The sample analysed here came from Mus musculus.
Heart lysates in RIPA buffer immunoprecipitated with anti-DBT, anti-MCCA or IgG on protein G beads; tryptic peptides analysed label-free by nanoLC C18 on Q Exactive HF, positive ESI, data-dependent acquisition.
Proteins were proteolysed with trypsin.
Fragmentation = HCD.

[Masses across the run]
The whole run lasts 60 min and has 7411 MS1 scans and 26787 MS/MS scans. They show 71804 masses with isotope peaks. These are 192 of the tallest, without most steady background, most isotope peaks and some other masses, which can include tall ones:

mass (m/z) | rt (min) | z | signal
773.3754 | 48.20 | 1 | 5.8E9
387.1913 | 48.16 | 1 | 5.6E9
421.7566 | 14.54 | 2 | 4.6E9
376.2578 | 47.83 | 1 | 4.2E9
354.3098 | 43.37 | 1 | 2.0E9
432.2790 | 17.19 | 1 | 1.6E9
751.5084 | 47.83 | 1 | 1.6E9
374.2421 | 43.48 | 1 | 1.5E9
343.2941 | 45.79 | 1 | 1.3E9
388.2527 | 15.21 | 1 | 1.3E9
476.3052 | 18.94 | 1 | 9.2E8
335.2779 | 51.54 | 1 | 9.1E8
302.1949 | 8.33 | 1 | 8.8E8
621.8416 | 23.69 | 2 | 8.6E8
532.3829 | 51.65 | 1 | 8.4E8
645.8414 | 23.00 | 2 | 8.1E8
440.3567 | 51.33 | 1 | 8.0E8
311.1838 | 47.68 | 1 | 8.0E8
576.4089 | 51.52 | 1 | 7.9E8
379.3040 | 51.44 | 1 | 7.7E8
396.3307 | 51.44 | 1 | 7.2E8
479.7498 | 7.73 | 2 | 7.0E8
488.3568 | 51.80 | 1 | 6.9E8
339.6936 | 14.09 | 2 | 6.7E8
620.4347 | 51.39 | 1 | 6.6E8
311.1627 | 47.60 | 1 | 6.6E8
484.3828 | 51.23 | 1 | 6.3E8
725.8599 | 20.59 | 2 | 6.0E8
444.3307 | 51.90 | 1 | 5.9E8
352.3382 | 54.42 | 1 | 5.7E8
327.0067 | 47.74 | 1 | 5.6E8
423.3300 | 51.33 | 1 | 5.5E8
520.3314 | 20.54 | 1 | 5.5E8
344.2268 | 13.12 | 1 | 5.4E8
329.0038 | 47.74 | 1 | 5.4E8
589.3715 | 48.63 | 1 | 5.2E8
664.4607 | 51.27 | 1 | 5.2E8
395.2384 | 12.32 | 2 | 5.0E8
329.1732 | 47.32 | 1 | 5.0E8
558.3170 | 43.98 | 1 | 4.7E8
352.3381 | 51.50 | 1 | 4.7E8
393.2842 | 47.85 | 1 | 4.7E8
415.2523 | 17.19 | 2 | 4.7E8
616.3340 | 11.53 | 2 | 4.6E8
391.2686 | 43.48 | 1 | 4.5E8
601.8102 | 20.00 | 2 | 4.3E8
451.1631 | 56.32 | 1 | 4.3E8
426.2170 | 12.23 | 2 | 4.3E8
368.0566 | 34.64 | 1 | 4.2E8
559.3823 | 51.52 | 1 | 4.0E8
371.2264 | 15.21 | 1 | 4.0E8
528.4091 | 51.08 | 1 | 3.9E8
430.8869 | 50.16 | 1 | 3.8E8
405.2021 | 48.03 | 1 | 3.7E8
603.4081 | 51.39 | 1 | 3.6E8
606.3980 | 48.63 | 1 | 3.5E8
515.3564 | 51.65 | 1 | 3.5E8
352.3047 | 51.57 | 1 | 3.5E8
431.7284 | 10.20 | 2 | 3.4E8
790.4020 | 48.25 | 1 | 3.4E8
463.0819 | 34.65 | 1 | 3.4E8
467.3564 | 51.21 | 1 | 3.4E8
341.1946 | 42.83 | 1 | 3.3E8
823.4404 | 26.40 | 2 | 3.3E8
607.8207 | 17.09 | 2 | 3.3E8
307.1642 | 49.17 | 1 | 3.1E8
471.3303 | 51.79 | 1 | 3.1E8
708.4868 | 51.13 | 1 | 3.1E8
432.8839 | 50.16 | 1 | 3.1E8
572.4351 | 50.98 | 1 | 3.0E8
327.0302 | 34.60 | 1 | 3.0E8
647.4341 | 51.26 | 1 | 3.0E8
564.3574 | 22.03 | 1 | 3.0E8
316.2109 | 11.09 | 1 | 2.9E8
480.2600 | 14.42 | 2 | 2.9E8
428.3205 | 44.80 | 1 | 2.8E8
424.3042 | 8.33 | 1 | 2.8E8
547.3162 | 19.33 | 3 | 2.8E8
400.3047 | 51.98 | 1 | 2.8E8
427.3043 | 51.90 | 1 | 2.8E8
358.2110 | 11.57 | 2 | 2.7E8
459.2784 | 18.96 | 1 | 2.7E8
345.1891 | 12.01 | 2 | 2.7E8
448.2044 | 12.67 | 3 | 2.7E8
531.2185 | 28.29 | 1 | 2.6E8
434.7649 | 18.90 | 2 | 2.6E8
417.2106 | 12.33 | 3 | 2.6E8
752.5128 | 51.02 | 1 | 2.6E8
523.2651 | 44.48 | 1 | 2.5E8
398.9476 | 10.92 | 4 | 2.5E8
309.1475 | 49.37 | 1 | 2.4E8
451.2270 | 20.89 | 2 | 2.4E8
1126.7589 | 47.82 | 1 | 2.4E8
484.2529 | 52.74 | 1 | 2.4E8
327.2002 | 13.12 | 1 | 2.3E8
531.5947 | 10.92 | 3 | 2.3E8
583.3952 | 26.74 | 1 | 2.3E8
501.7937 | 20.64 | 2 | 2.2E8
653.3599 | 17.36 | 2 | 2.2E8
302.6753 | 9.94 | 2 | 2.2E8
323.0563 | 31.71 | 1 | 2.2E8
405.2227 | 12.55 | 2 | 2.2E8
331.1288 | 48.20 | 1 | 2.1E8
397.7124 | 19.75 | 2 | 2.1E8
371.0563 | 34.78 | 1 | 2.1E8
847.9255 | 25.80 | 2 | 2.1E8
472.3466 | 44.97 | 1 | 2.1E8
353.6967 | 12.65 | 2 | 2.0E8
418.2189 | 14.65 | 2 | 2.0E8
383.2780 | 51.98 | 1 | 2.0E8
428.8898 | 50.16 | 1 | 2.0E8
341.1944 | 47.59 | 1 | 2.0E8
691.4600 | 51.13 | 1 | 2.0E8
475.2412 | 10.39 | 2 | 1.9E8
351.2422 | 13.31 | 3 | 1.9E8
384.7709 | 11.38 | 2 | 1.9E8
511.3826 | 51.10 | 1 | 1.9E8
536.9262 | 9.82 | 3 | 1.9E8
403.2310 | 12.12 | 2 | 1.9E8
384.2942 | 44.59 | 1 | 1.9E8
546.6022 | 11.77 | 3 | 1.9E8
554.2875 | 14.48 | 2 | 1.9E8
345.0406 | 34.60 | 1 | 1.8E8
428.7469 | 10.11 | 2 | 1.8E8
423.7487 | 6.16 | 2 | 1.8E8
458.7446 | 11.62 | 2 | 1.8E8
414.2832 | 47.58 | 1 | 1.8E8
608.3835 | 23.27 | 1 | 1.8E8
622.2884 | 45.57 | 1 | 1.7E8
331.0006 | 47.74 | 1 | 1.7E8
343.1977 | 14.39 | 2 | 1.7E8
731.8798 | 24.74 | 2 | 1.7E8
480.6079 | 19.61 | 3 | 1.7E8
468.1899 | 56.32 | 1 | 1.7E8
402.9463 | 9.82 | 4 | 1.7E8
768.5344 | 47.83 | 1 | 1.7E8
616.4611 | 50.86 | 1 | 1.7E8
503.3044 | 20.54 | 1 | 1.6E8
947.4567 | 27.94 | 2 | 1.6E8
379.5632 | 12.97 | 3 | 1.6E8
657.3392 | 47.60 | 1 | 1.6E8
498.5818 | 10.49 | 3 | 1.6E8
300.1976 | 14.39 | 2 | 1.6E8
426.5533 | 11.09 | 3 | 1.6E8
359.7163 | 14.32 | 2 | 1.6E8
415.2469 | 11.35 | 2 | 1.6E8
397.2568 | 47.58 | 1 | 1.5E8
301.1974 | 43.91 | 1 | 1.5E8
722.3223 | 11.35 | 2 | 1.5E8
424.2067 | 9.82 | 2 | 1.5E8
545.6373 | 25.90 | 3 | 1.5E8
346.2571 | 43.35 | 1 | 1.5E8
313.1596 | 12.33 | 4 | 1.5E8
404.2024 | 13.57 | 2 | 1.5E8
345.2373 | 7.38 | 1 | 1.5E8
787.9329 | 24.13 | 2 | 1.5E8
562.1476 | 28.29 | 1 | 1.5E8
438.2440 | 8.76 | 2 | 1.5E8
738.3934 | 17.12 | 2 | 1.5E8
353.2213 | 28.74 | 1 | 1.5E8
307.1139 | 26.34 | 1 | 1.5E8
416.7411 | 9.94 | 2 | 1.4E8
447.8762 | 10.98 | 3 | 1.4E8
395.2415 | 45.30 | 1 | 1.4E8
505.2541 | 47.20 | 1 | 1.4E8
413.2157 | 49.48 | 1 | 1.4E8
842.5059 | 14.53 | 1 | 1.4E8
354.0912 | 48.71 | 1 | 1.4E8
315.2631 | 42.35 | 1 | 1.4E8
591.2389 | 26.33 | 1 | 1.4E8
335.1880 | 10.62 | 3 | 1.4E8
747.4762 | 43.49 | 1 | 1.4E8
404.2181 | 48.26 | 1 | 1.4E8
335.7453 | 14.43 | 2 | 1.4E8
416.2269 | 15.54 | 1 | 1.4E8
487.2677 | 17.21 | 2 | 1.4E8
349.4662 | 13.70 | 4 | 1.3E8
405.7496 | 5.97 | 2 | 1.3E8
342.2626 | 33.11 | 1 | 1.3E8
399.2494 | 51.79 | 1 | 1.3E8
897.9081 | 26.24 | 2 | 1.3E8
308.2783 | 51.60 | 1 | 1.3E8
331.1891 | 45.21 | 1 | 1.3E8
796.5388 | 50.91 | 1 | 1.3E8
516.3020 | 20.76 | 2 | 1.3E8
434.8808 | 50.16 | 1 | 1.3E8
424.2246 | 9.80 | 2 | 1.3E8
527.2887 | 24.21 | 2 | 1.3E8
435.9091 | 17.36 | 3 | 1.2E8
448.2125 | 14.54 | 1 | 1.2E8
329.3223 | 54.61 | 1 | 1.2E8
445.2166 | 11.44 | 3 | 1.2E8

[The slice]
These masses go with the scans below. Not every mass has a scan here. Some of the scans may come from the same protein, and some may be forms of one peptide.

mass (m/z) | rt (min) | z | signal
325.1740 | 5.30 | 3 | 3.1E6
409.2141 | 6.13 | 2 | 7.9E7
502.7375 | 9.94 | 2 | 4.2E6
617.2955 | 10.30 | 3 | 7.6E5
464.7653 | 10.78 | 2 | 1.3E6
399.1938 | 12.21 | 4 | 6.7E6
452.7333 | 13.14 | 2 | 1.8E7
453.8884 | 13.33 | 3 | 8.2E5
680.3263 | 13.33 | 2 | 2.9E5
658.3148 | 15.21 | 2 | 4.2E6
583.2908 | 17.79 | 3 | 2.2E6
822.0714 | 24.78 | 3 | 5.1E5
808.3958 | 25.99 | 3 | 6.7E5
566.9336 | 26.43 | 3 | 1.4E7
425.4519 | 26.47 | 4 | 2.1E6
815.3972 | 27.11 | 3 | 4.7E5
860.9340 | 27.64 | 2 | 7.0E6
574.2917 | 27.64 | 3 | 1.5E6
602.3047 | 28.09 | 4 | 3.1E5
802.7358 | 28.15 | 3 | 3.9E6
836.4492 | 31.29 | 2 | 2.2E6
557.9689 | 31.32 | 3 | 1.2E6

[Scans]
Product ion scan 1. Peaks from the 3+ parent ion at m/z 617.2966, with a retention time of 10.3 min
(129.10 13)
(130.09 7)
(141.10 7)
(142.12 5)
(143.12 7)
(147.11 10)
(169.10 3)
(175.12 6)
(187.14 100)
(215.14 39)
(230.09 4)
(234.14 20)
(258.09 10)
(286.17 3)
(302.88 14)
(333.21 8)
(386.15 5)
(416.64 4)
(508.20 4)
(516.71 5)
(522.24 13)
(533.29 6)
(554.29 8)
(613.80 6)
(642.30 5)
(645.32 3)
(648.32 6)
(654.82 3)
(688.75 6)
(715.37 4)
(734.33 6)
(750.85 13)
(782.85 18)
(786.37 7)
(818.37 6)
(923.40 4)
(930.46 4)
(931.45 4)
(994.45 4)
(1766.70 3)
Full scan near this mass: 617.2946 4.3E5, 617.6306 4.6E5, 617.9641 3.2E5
Top candidate: TIAPC(+57.02)QK(+57.02)AM(+15.99)QDAEVSK
Reliability: likely, 75%
Other candidates: something else - long shot, 25%
Marked peaks:
  147.11 y1+
  234.14 y2+
  333.21 y3+
  533.29 y5+
  648.32 y6+
  923.40 y8+
  994.45 y9+
  734.33 y12++
  782.85 y13++
  522.24 y13+++
  818.37 y14++
  215.14 b2+
  286.17 b3+
  129.10 y1-H2O+
  130.09 y1-NH3+
  645.32 y11-H2O++
  750.85 y13-CH4SO++
  786.37 y14-CH4SO++
  187.14 a2+
  141.10 internal AP-CO
  169.10 internal AP
  230.09 internal PC(+57.02)-CO
  258.09 internal PC(+57.02)
  386.15 internal PC(+57.02)Q
  642.30 internal PC(+57.02)QK(+57.02)A

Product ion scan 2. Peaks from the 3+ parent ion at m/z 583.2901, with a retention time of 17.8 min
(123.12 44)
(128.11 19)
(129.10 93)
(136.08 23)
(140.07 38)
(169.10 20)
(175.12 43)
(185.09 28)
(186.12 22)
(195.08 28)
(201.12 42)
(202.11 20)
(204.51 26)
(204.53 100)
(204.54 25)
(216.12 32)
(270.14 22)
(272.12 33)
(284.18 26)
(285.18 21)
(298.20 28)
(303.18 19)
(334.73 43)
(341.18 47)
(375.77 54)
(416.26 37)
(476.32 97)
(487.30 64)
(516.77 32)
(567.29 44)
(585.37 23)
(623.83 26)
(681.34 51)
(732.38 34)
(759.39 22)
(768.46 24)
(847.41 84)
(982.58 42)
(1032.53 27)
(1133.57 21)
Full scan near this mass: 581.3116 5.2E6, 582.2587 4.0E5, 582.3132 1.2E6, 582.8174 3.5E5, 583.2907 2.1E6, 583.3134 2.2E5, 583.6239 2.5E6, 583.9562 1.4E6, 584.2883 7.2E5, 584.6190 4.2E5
Top candidate: ETGVDLTK(+57.02)DNMALQR
Reliability: very likely, 90%
Marked peaks:
  175.12 y1+
  303.18 y2+
  416.26 y3+
  487.30 y4+
  732.38 y6+
  847.41 y7+
  1032.53 y8+
  516.77 y8++
  1133.57 y9+
  567.29 y9++
  623.83 y10++
  681.34 y11++
  759.39 y13++
  272.12 internal GVD

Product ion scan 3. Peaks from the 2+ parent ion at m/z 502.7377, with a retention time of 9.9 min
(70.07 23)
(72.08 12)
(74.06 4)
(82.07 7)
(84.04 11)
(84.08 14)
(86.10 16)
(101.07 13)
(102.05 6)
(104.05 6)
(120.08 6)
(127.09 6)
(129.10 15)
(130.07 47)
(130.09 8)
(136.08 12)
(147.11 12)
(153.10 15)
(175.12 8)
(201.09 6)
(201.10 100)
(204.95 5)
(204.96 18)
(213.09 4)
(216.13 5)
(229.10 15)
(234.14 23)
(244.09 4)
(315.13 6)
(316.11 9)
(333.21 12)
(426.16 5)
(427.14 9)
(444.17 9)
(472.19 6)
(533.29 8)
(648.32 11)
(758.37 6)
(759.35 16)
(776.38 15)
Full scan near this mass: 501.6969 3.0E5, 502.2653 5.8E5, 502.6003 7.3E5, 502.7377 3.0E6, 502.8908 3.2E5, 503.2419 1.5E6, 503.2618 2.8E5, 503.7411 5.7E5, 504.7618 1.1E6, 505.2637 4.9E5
Top candidate: (+26.02)-AMQDAEVSK
Reliability: likely, 80%
Other candidates: something else - long shot, 20%
Marked peaks:
  147.11 y1+
  234.14 y2+
  333.21 y3+
  533.29 y5+
  648.32 y6+
  776.38 y7+
  229.10 b2+
  472.19 b4+
  129.10 y1-H2O+
  130.09 y1-NH3+
  216.13 y2-H2O+
  758.37 y7-H2O+
  759.35 y7-NH3+
  70.07 a1+
  201.10 a2+
  201.09 internal AE
  244.09 internal QD
  315.13 internal QDA
  316.11 internal DAE
  444.17 internal QDAE
  72.08 imm(V)
  84.04 imm(E-H2O)
  84.08 imm(K-NH3)
  101.07 imm(Q)
  102.05 imm(E)
  104.05 imm(M)

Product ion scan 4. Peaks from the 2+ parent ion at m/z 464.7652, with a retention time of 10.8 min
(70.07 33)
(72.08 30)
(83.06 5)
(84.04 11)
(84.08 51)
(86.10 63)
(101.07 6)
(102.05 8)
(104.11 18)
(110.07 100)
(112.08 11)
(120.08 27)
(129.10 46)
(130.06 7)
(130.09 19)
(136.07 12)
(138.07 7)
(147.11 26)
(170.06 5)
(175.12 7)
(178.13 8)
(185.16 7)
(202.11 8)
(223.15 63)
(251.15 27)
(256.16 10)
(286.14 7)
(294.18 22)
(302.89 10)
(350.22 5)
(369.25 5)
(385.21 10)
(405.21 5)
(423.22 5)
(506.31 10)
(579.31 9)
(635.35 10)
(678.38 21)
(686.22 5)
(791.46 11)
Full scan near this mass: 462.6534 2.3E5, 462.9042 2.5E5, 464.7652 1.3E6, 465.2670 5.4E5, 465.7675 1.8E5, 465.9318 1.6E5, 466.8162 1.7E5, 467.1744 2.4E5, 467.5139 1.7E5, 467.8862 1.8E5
Top candidate: HIVK(+27.99)EFK
Reliability: very likely, 90%
Marked peaks:
  147.11 y1+
  294.18 y2+
  423.22 y3+
  579.31 y4+
  678.38 y5+
  791.46 y6+
  251.15 b2+
  350.22 b3+
  506.31 b4+
  635.35 b5+
  129.10 y1-H2O+
  130.09 y1-NH3+
  405.21 y3-H2O+
  223.15 a2+
  256.16 internal VK(+27.99)
  286.14 internal K(+27.99)E
  369.25 internal IVK(+27.99)
  385.21 internal VK(+27.99)E
  72.08 imm(V)
  84.04 imm(E-H2O)
  84.08 imm(K-NH3)
  86.10 imm(L/I)
  102.05 imm(E)
  110.07 imm(H)
  120.08 imm(F)

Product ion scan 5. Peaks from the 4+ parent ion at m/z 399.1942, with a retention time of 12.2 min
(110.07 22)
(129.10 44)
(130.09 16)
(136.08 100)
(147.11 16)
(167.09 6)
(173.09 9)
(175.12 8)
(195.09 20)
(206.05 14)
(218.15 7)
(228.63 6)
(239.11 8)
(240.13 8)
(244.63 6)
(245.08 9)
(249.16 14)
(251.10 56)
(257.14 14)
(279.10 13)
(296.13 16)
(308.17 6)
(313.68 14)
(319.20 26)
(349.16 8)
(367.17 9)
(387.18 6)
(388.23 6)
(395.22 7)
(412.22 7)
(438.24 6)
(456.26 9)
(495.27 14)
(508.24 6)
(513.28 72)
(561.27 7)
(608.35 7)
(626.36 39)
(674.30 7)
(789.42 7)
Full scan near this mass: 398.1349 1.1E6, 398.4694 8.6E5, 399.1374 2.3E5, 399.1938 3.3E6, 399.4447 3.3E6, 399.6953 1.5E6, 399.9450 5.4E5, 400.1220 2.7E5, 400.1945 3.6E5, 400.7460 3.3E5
Top candidate: MKETAEN(+0.98)YLGHTAK
Reliability: very likely, 90%
Marked peaks:
  147.11 y1+
  218.15 y2+
  319.20 y3+
  456.26 y4+
  228.63 y4++
  513.28 y5+
  257.14 y5++
  626.36 y6+
  313.68 y6++
  789.42 y7+
  395.22 y7++
  561.27 b5+
  129.10 y1-H2O+
  130.09 y1-NH3+
  438.24 y4-H2O+
  495.27 y5-H2O+
  608.35 y6-H2O+
  508.24 y9-H2O++
  167.09 internal GH-CO
  173.09 internal TA
  195.09 internal GH
  239.11 internal HT
  245.08 internal EN(+0.98)
  251.10 internal N(+0.98)Y-CO
  279.10 internal N(+0.98)Y
  296.13 internal GHT
  308.17 internal LGH
  367.17 internal GHTA
  110.07 imm(H)
  136.08 imm(Y)

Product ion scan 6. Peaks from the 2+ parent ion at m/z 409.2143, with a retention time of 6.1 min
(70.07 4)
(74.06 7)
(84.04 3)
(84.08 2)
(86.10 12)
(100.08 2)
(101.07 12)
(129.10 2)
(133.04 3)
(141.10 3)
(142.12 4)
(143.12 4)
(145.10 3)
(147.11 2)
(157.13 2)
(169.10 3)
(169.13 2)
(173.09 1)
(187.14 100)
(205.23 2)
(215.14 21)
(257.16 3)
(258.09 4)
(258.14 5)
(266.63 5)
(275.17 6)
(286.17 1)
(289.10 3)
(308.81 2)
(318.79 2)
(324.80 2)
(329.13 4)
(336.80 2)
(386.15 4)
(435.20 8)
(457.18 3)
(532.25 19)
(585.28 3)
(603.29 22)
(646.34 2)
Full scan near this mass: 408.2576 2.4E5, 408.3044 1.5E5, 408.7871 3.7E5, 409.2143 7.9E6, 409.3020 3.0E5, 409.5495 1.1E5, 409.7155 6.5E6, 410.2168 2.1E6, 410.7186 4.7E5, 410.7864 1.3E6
Top candidate: TIAPC(+57.02)QK
Reliability: near certain, 99%
Marked peaks:
  147.11 y1+
  275.17 y2+
  435.20 y3+
  532.25 y4+
  266.63 y4++
  603.29 y5+
  215.14 b2+
  286.17 b3+
  129.10 y1-H2O+
  257.16 y2-H2O+
  258.14 y2-NH3+
  74.06 a1+
  187.14 a2+
  141.10 internal AP-CO
  169.10 internal AP
  258.09 internal PC(+57.02)
  289.10 internal C(+57.02)Q
  329.13 internal APC(+57.02)
  386.15 internal PC(+57.02)Q
  457.18 internal APC(+57.02)Q
  70.07 imm(P)
  84.04 imm(Q-NH3)
  84.08 imm(K-NH3)
  86.10 imm(L/I)
  101.07 imm(Q)
  133.04 imm(C(cam))

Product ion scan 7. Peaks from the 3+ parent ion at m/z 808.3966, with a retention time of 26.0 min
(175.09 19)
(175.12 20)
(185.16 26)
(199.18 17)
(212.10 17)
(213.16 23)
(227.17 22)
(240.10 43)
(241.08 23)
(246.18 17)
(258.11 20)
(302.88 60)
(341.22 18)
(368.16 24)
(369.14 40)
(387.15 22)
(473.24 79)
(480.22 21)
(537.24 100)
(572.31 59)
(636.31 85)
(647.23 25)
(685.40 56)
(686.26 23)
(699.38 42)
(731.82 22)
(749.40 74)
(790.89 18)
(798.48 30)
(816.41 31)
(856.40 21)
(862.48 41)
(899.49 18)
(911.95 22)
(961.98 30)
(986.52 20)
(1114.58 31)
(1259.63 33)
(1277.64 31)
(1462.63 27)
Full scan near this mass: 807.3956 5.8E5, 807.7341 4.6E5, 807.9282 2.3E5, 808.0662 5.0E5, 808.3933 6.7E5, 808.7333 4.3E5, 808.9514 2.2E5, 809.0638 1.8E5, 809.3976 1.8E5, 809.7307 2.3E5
Top candidate: AMQ(+0.98)DAEVSKSDIGEVILVGGM(+15.99)TR
Reliability: likely, 80%
Other candidates: something else - long shot, 20%
Marked peaks:
  175.12 y1+
  212.10 y3++
  480.22 y4+
  537.24 y5+
  636.31 y6+
  749.40 y7+
  862.48 y8+
  647.23 b6+
  1462.63 b14+
  731.82 b14++
  473.24 y5-CH4SO+
  572.31 y6-CH4SO+
  685.40 y7-CH4SO+
  798.48 y8-CH4SO+
  175.09 a2+

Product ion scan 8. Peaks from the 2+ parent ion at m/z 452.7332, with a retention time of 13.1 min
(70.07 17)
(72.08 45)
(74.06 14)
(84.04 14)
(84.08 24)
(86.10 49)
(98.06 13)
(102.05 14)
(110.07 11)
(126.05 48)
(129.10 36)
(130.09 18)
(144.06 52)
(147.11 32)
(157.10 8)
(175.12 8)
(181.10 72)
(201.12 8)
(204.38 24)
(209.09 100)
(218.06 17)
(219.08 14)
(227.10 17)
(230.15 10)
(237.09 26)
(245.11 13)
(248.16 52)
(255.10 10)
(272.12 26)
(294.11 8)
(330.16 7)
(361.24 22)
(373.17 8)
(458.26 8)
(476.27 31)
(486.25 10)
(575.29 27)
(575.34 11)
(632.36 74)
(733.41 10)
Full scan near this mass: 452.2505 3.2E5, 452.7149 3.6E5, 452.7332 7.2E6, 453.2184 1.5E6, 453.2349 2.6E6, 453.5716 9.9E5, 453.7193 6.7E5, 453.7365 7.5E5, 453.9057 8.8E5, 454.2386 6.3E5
Top candidate: (+42.01)-ETGVDLTK
Reliability: very likely, 85%
Other candidates: something else - long shot, 15%
Marked peaks:
  147.11 y1+
  248.16 y2+
  361.24 y3+
  476.27 y4+
  575.34 y5+
  632.36 y6+
  733.41 y7+
  129.10 y1-H2O+
  130.09 y1-NH3+
  230.15 y2-H2O+
  458.26 y4-H2O+
  255.10 b2-H2O+
  144.06 a1+
  245.11 a2+
  157.10 internal GV
  272.12 internal GVD
  330.16 internal DLT
  373.17 internal TGVD
  72.08 imm(V)
  74.06 imm(T)
  84.04 imm(E-H2O)
  84.08 imm(K-NH3)
  86.10 imm(L/I)
  102.05 imm(E)

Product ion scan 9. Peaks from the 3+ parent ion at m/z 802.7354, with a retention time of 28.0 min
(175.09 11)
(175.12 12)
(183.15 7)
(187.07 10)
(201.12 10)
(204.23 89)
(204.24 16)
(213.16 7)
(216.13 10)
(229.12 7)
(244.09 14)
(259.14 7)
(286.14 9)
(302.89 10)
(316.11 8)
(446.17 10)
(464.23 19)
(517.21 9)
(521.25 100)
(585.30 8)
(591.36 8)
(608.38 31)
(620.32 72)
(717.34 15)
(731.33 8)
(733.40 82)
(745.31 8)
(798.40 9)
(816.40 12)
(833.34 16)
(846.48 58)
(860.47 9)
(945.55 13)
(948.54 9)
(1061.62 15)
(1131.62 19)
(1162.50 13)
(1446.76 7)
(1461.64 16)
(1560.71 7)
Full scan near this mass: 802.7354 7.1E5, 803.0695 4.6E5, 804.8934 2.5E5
Top candidate: AMQDAEVSKSDIGEVILVGGMTR
Reliability: near certain, 99%
Marked peaks:
  175.12 y1+
  464.23 y4+
  521.25 y5+
  620.32 y6+
  733.40 y7+
  846.48 y8+
  945.55 y9+
  1131.62 y11+
  1446.76 y14+
  446.17 b4+
  517.21 b5+
  745.31 b7+
  1162.50 b11+
  1461.64 b14+
  731.33 b14++
  1560.71 b15+
  259.14 y2-NH3+
  175.09 a2+
  187.07 internal DA
  201.12 internal EV-CO
  213.16 internal VI
  216.13 internal SK
  229.12 internal EV
  244.09 internal QD
  286.14 internal DIG
  316.11 internal DAE

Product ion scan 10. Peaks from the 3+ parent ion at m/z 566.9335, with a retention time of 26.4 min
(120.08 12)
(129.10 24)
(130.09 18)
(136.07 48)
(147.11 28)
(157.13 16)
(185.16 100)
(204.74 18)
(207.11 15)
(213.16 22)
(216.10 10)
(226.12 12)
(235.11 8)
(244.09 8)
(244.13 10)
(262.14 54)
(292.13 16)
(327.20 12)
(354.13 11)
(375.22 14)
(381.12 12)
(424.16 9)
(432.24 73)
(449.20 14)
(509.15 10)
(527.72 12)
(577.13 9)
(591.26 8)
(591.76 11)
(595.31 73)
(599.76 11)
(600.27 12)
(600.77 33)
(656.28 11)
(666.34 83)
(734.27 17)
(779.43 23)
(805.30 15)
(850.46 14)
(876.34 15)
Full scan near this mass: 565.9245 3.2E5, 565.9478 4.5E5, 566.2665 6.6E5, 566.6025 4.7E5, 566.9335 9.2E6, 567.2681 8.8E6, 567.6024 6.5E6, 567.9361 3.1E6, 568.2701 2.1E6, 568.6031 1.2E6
Top candidate: VINEPTAAALAYGLDK + an iron(III) ion in place of three protons (+52.911 Da) (site open)
Reliability: very likely, 90%
Marked peaks:
  147.11 y1+
  262.14 y2+
  375.22 y3+
  432.24 y4+
  595.31 y5+
  666.34 y6+
  779.43 y7+
  850.46 y8+
  213.16 b2+
  327.20 b3+
  509.15 b4+
  129.10 y1-H2O+
  130.09 y1-NH3+
  244.13 y2-H2O+
  185.16 a2+
  207.11 internal AY-CO
  235.11 internal AY
  292.13 internal AYG
  449.20 internal YGLD
  136.07 imm(Y)

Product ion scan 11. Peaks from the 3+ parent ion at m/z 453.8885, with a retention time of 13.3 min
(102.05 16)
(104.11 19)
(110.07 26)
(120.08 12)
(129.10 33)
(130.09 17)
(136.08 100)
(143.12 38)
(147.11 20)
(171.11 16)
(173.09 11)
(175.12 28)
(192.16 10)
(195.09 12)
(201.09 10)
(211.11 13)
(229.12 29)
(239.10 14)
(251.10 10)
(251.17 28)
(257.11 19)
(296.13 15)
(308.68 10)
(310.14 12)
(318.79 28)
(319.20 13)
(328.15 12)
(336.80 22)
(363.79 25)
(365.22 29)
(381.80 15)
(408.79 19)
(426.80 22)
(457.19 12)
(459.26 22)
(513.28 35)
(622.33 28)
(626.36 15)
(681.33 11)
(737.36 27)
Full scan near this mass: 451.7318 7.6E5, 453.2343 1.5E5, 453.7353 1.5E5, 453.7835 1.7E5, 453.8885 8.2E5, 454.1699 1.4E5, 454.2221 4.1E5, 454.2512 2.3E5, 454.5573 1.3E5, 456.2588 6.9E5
Compared with scan 5, the neutral mass is about 234.10 Da lighter. Shared peaks include scan 5's y1+, y3+, y5+ and y6+.
Top candidate: (+26.02)-ETAENYLGHTAK
Reliability: very likely, 85%
Other candidates: something else - long shot, 15%
Marked peaks:
  147.11 y1+
  319.20 y3+
  513.28 y5+
  626.36 y6+
  257.11 b2+
  328.15 b3+
  457.19 b4+
  129.10 y1-H2O+
  130.09 y1-NH3+
  239.10 b2-H2O+
  310.14 b3-H2O+
  229.12 a2+
  296.13 internal GHT
  102.05 imm(E)
  110.07 imm(H)
  136.08 imm(Y)

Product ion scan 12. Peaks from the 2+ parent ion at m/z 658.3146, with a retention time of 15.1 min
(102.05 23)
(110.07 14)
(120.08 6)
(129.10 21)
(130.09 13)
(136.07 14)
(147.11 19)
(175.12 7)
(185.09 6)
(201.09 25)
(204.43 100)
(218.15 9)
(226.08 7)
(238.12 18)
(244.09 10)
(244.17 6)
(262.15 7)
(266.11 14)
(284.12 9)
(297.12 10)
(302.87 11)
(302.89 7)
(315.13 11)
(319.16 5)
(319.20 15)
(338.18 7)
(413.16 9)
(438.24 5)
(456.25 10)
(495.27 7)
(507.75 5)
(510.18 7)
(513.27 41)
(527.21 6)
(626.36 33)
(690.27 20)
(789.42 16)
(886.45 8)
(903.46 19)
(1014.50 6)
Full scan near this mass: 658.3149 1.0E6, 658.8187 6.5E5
Top candidate: ETAE(-18.01)NYLGHTAK
Reliability: toss-up, 40%
Other candidates: E(-18.01)TAENYLGHTAK - long shot, 30%; ET(-18.01)AENYLGHTAK - long shot, 15%
The doubt is over which residue is modified.
Marked peaks (best match):
  147.11 y1+
  218.15 y2+
  319.20 y3+
  456.25 y4+
  513.27 y5+
  626.36 y6+
  789.42 y7+
  903.46 y8+
  1014.50 y9+
  507.75 y9++
  413.16 b4+
  527.21 b5+
  690.27 b6+
  129.10 y1-H2O+
  130.09 y1-NH3+
  438.24 y4-H2O+
  495.27 y5-H2O+
  284.12 b3-H2O+
  510.18 b5-NH3+
  102.05 a1+
  226.08 internal E(-18.01)N
  297.12 internal AE(-18.01)N
  110.07 imm(H)
  136.07 imm(Y)

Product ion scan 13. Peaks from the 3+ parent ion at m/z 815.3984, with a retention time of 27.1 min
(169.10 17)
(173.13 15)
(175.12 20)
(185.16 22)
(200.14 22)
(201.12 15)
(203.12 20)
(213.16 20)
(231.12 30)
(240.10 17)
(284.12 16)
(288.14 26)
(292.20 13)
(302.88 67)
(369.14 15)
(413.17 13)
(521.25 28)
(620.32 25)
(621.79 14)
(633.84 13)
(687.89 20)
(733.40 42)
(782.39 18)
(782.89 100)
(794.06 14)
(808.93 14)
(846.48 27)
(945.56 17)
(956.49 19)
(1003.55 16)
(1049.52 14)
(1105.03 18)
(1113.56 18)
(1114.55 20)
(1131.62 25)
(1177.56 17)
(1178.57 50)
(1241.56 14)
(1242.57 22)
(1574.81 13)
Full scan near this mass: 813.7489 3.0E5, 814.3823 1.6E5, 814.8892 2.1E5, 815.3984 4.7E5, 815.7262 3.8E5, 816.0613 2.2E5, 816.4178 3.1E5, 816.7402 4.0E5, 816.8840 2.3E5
Top candidate: AM(+15.99)QDAEVSKSDIGEVILVGGMTR with a sodium ion in place of a proton (+21.982 Da) (unlocalised)
Reliability: toss-up, 40%
Other candidates: something else - toss-up, 60%
Marked peaks:
  175.12 y1+
  521.25 y5+
  620.32 y6+
  733.40 y7+
  846.48 y8+
  945.56 y9+
  1131.62 y11+
  956.49 y18++
  1049.52 y20++
  1113.56 y21++
  1105.03 y21-NH3++
  1178.57 y22-NH3++
  794.06 p-CH4SO+++

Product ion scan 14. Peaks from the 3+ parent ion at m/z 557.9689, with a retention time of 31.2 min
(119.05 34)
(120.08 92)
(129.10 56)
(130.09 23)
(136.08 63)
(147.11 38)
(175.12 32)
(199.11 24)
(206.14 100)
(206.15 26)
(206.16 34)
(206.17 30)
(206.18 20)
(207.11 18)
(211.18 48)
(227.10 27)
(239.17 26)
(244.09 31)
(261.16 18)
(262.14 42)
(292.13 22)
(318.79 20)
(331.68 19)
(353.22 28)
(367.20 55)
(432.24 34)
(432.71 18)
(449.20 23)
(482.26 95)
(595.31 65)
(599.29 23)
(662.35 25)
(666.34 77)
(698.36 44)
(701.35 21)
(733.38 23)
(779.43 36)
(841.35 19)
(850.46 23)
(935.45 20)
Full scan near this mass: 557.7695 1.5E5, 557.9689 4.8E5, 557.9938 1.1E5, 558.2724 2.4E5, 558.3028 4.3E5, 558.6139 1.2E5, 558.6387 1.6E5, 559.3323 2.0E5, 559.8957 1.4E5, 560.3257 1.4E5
Relative to scan 10, this peptide measures about 26.89 Da lighter. Shared peaks include that scan's y1+, y2+, y4+, y5+, y6+, y7+ and y8+. Moved by the same mass: that scan's b4+ to 482.26.
Top candidate: (+26.02)-VINEPTAAALAYGLDK
Reliability: very likely, 90%
Marked peaks:
  147.11 y1+
  262.14 y2+
  432.24 y4+
  595.31 y5+
  666.34 y6+
  779.43 y7+
  850.46 y8+
  239.17 b2+
  353.22 b3+
  482.26 b4+
  129.10 y1-H2O+
  130.09 y1-NH3+
  662.35 b6-H2O+
  733.38 b7-H2O+
  211.18 a2+
  199.11 internal PT
  227.10 internal EP
  244.09 internal NE
  292.13 internal AYG
  449.20 internal YGLD
  136.08 imm(Y)

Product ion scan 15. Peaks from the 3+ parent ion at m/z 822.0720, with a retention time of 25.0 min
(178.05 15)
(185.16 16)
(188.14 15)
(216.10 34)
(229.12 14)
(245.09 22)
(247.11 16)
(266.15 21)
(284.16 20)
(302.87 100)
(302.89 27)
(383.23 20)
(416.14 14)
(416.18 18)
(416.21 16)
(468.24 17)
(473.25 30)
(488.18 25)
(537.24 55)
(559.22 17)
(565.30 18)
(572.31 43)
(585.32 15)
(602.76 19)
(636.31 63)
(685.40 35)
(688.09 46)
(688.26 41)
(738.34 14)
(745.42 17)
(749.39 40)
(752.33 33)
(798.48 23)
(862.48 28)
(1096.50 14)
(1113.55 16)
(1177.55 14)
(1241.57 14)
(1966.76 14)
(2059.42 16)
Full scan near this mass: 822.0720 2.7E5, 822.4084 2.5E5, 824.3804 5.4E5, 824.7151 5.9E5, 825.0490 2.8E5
Top candidate: (+42.01)-AMQDAEVSKSDIGEVILVGGM(+15.99)TR
Reliability: toss-up, 40%
Other candidates: something else - toss-up, 60%
Marked peaks:
  537.24 y5+
  636.31 y6+
  749.39 y7+
  862.48 y8+
  245.09 b2+
  488.18 b4+
  559.22 b5+
  688.26 b6+
  602.76 b11++
  752.33 b14++
  473.25 y5-CH4SO+
  572.31 y6-CH4SO+
  685.40 y7-CH4SO+
  798.48 y8-CH4SO+

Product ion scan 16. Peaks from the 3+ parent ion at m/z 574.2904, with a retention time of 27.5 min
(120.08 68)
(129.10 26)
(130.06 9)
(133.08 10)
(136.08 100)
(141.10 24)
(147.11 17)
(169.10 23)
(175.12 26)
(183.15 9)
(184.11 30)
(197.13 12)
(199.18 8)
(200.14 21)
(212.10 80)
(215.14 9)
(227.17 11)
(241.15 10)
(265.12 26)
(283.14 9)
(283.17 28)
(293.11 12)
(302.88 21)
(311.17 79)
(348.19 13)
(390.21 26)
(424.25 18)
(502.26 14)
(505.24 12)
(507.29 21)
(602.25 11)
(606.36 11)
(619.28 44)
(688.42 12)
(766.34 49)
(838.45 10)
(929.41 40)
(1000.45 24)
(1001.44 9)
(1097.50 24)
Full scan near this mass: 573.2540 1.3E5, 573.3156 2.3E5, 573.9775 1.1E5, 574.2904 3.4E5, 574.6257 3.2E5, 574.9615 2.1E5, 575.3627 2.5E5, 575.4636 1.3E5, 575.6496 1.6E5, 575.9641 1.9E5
Top candidate: (+26.02)-NAVITVPAYFNDSQR
Reliability: very likely, 90%
Marked peaks:
  175.12 y1+
  390.21 y3+
  505.24 y4+
  619.28 y5+
  766.34 y6+
  929.41 y7+
  1000.45 y8+
  1097.50 y9+
  212.10 b2+
  311.17 b3+
  424.25 b4+
  602.25 y5-NH3+
  507.29 b5-H2O+
  606.36 b6-H2O+
  184.11 a2+
  283.17 a3+
  141.10 internal PA-CO
  169.10 internal PA
  197.13 internal VP
  215.14 internal IT
  120.08 imm(F)
  136.08 imm(Y)

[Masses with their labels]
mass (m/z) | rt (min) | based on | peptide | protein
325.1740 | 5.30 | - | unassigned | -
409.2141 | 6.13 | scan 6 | TIAPC(+57.02)QK | Hspa9
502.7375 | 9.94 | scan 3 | (+26.02)-AMQDAEVSK (uncertain) | Hspa9, if the peptide is right
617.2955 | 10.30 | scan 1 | TIAPC(+57.02)QK(+57.02)AM(+15.99)QDAEVSK (uncertain) | Hspa9, if the peptide is right
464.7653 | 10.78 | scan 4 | HIVK(+27.99)EFK | Hspa9
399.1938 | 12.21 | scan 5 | MKETAEN(+0.98)YLGHTAK | Hspa9
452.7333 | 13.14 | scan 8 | (+42.01)-ETGVDLTK | Hspa9
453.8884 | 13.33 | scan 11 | (+26.02)-ETAENYLGHTAK | Hspa9
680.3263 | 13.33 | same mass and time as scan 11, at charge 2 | (+26.02)-ETAENYLGHTAK | Hspa9
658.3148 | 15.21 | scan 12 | ETAE(-18.01)NYLGHTAK (site uncertain) | Hspa9
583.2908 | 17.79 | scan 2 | ETGVDLTK(+57.02)DNMALQR | Hspa9
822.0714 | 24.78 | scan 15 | (+42.01)-AMQDAEVSKSDIGEVILVGGM(+15.99)TR (only a guess) | Hspa9, if the peptide is right
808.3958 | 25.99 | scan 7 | AMQ(+0.98)DAEVSKSDIGEVILVGGM(+15.99)TR (uncertain) | Hspa9, if the peptide is right
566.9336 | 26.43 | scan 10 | VINEPTAAALAYGLDK, carrying an iron(III) ion in place of three protons (+52.911 Da) at an undetermined site | Hspa9
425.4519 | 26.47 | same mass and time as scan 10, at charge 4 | VINEPTAAALAYGLDK with an iron(III) ion in place of three protons (+52.911 Da) (unlocalised) | Hspa9
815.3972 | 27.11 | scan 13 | AM(+15.99)QDAEVSKSDIGEVILVGGMTR + a sodium ion in place of a proton (+21.982 Da) (site open) (only a guess) | Hspa9, if the peptide is right
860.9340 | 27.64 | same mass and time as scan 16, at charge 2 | (+26.02)-NAVITVPAYFNDSQR | Hspa9 (or a close relative)
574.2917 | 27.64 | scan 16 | (+26.02)-NAVITVPAYFNDSQR | Hspa9 (or a close relative)
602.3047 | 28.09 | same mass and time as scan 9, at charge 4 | AMQDAEVSKSDIGEVILVGGMTR | Hspa9
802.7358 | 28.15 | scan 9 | AMQDAEVSKSDIGEVILVGGMTR | Hspa9
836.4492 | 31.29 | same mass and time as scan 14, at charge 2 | (+26.02)-VINEPTAAALAYGLDK | Hspa9
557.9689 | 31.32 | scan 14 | (+26.02)-VINEPTAAALAYGLDK | Hspa9

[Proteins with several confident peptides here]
- Scans 2, 4, 5, 6, 8, 9, 10, 11, 12, 14 and 16: 9 peptides of Stress-70 protein, mitochondrial (Hspa9, P38647). These scans cover residues 174-202, 219-234, 285-291, 293-307 and 362-391 of its 679 residues. 1 of the peptides could also come from a close relative. Scans 1, 3, 7, 13 and 15 may belong here too.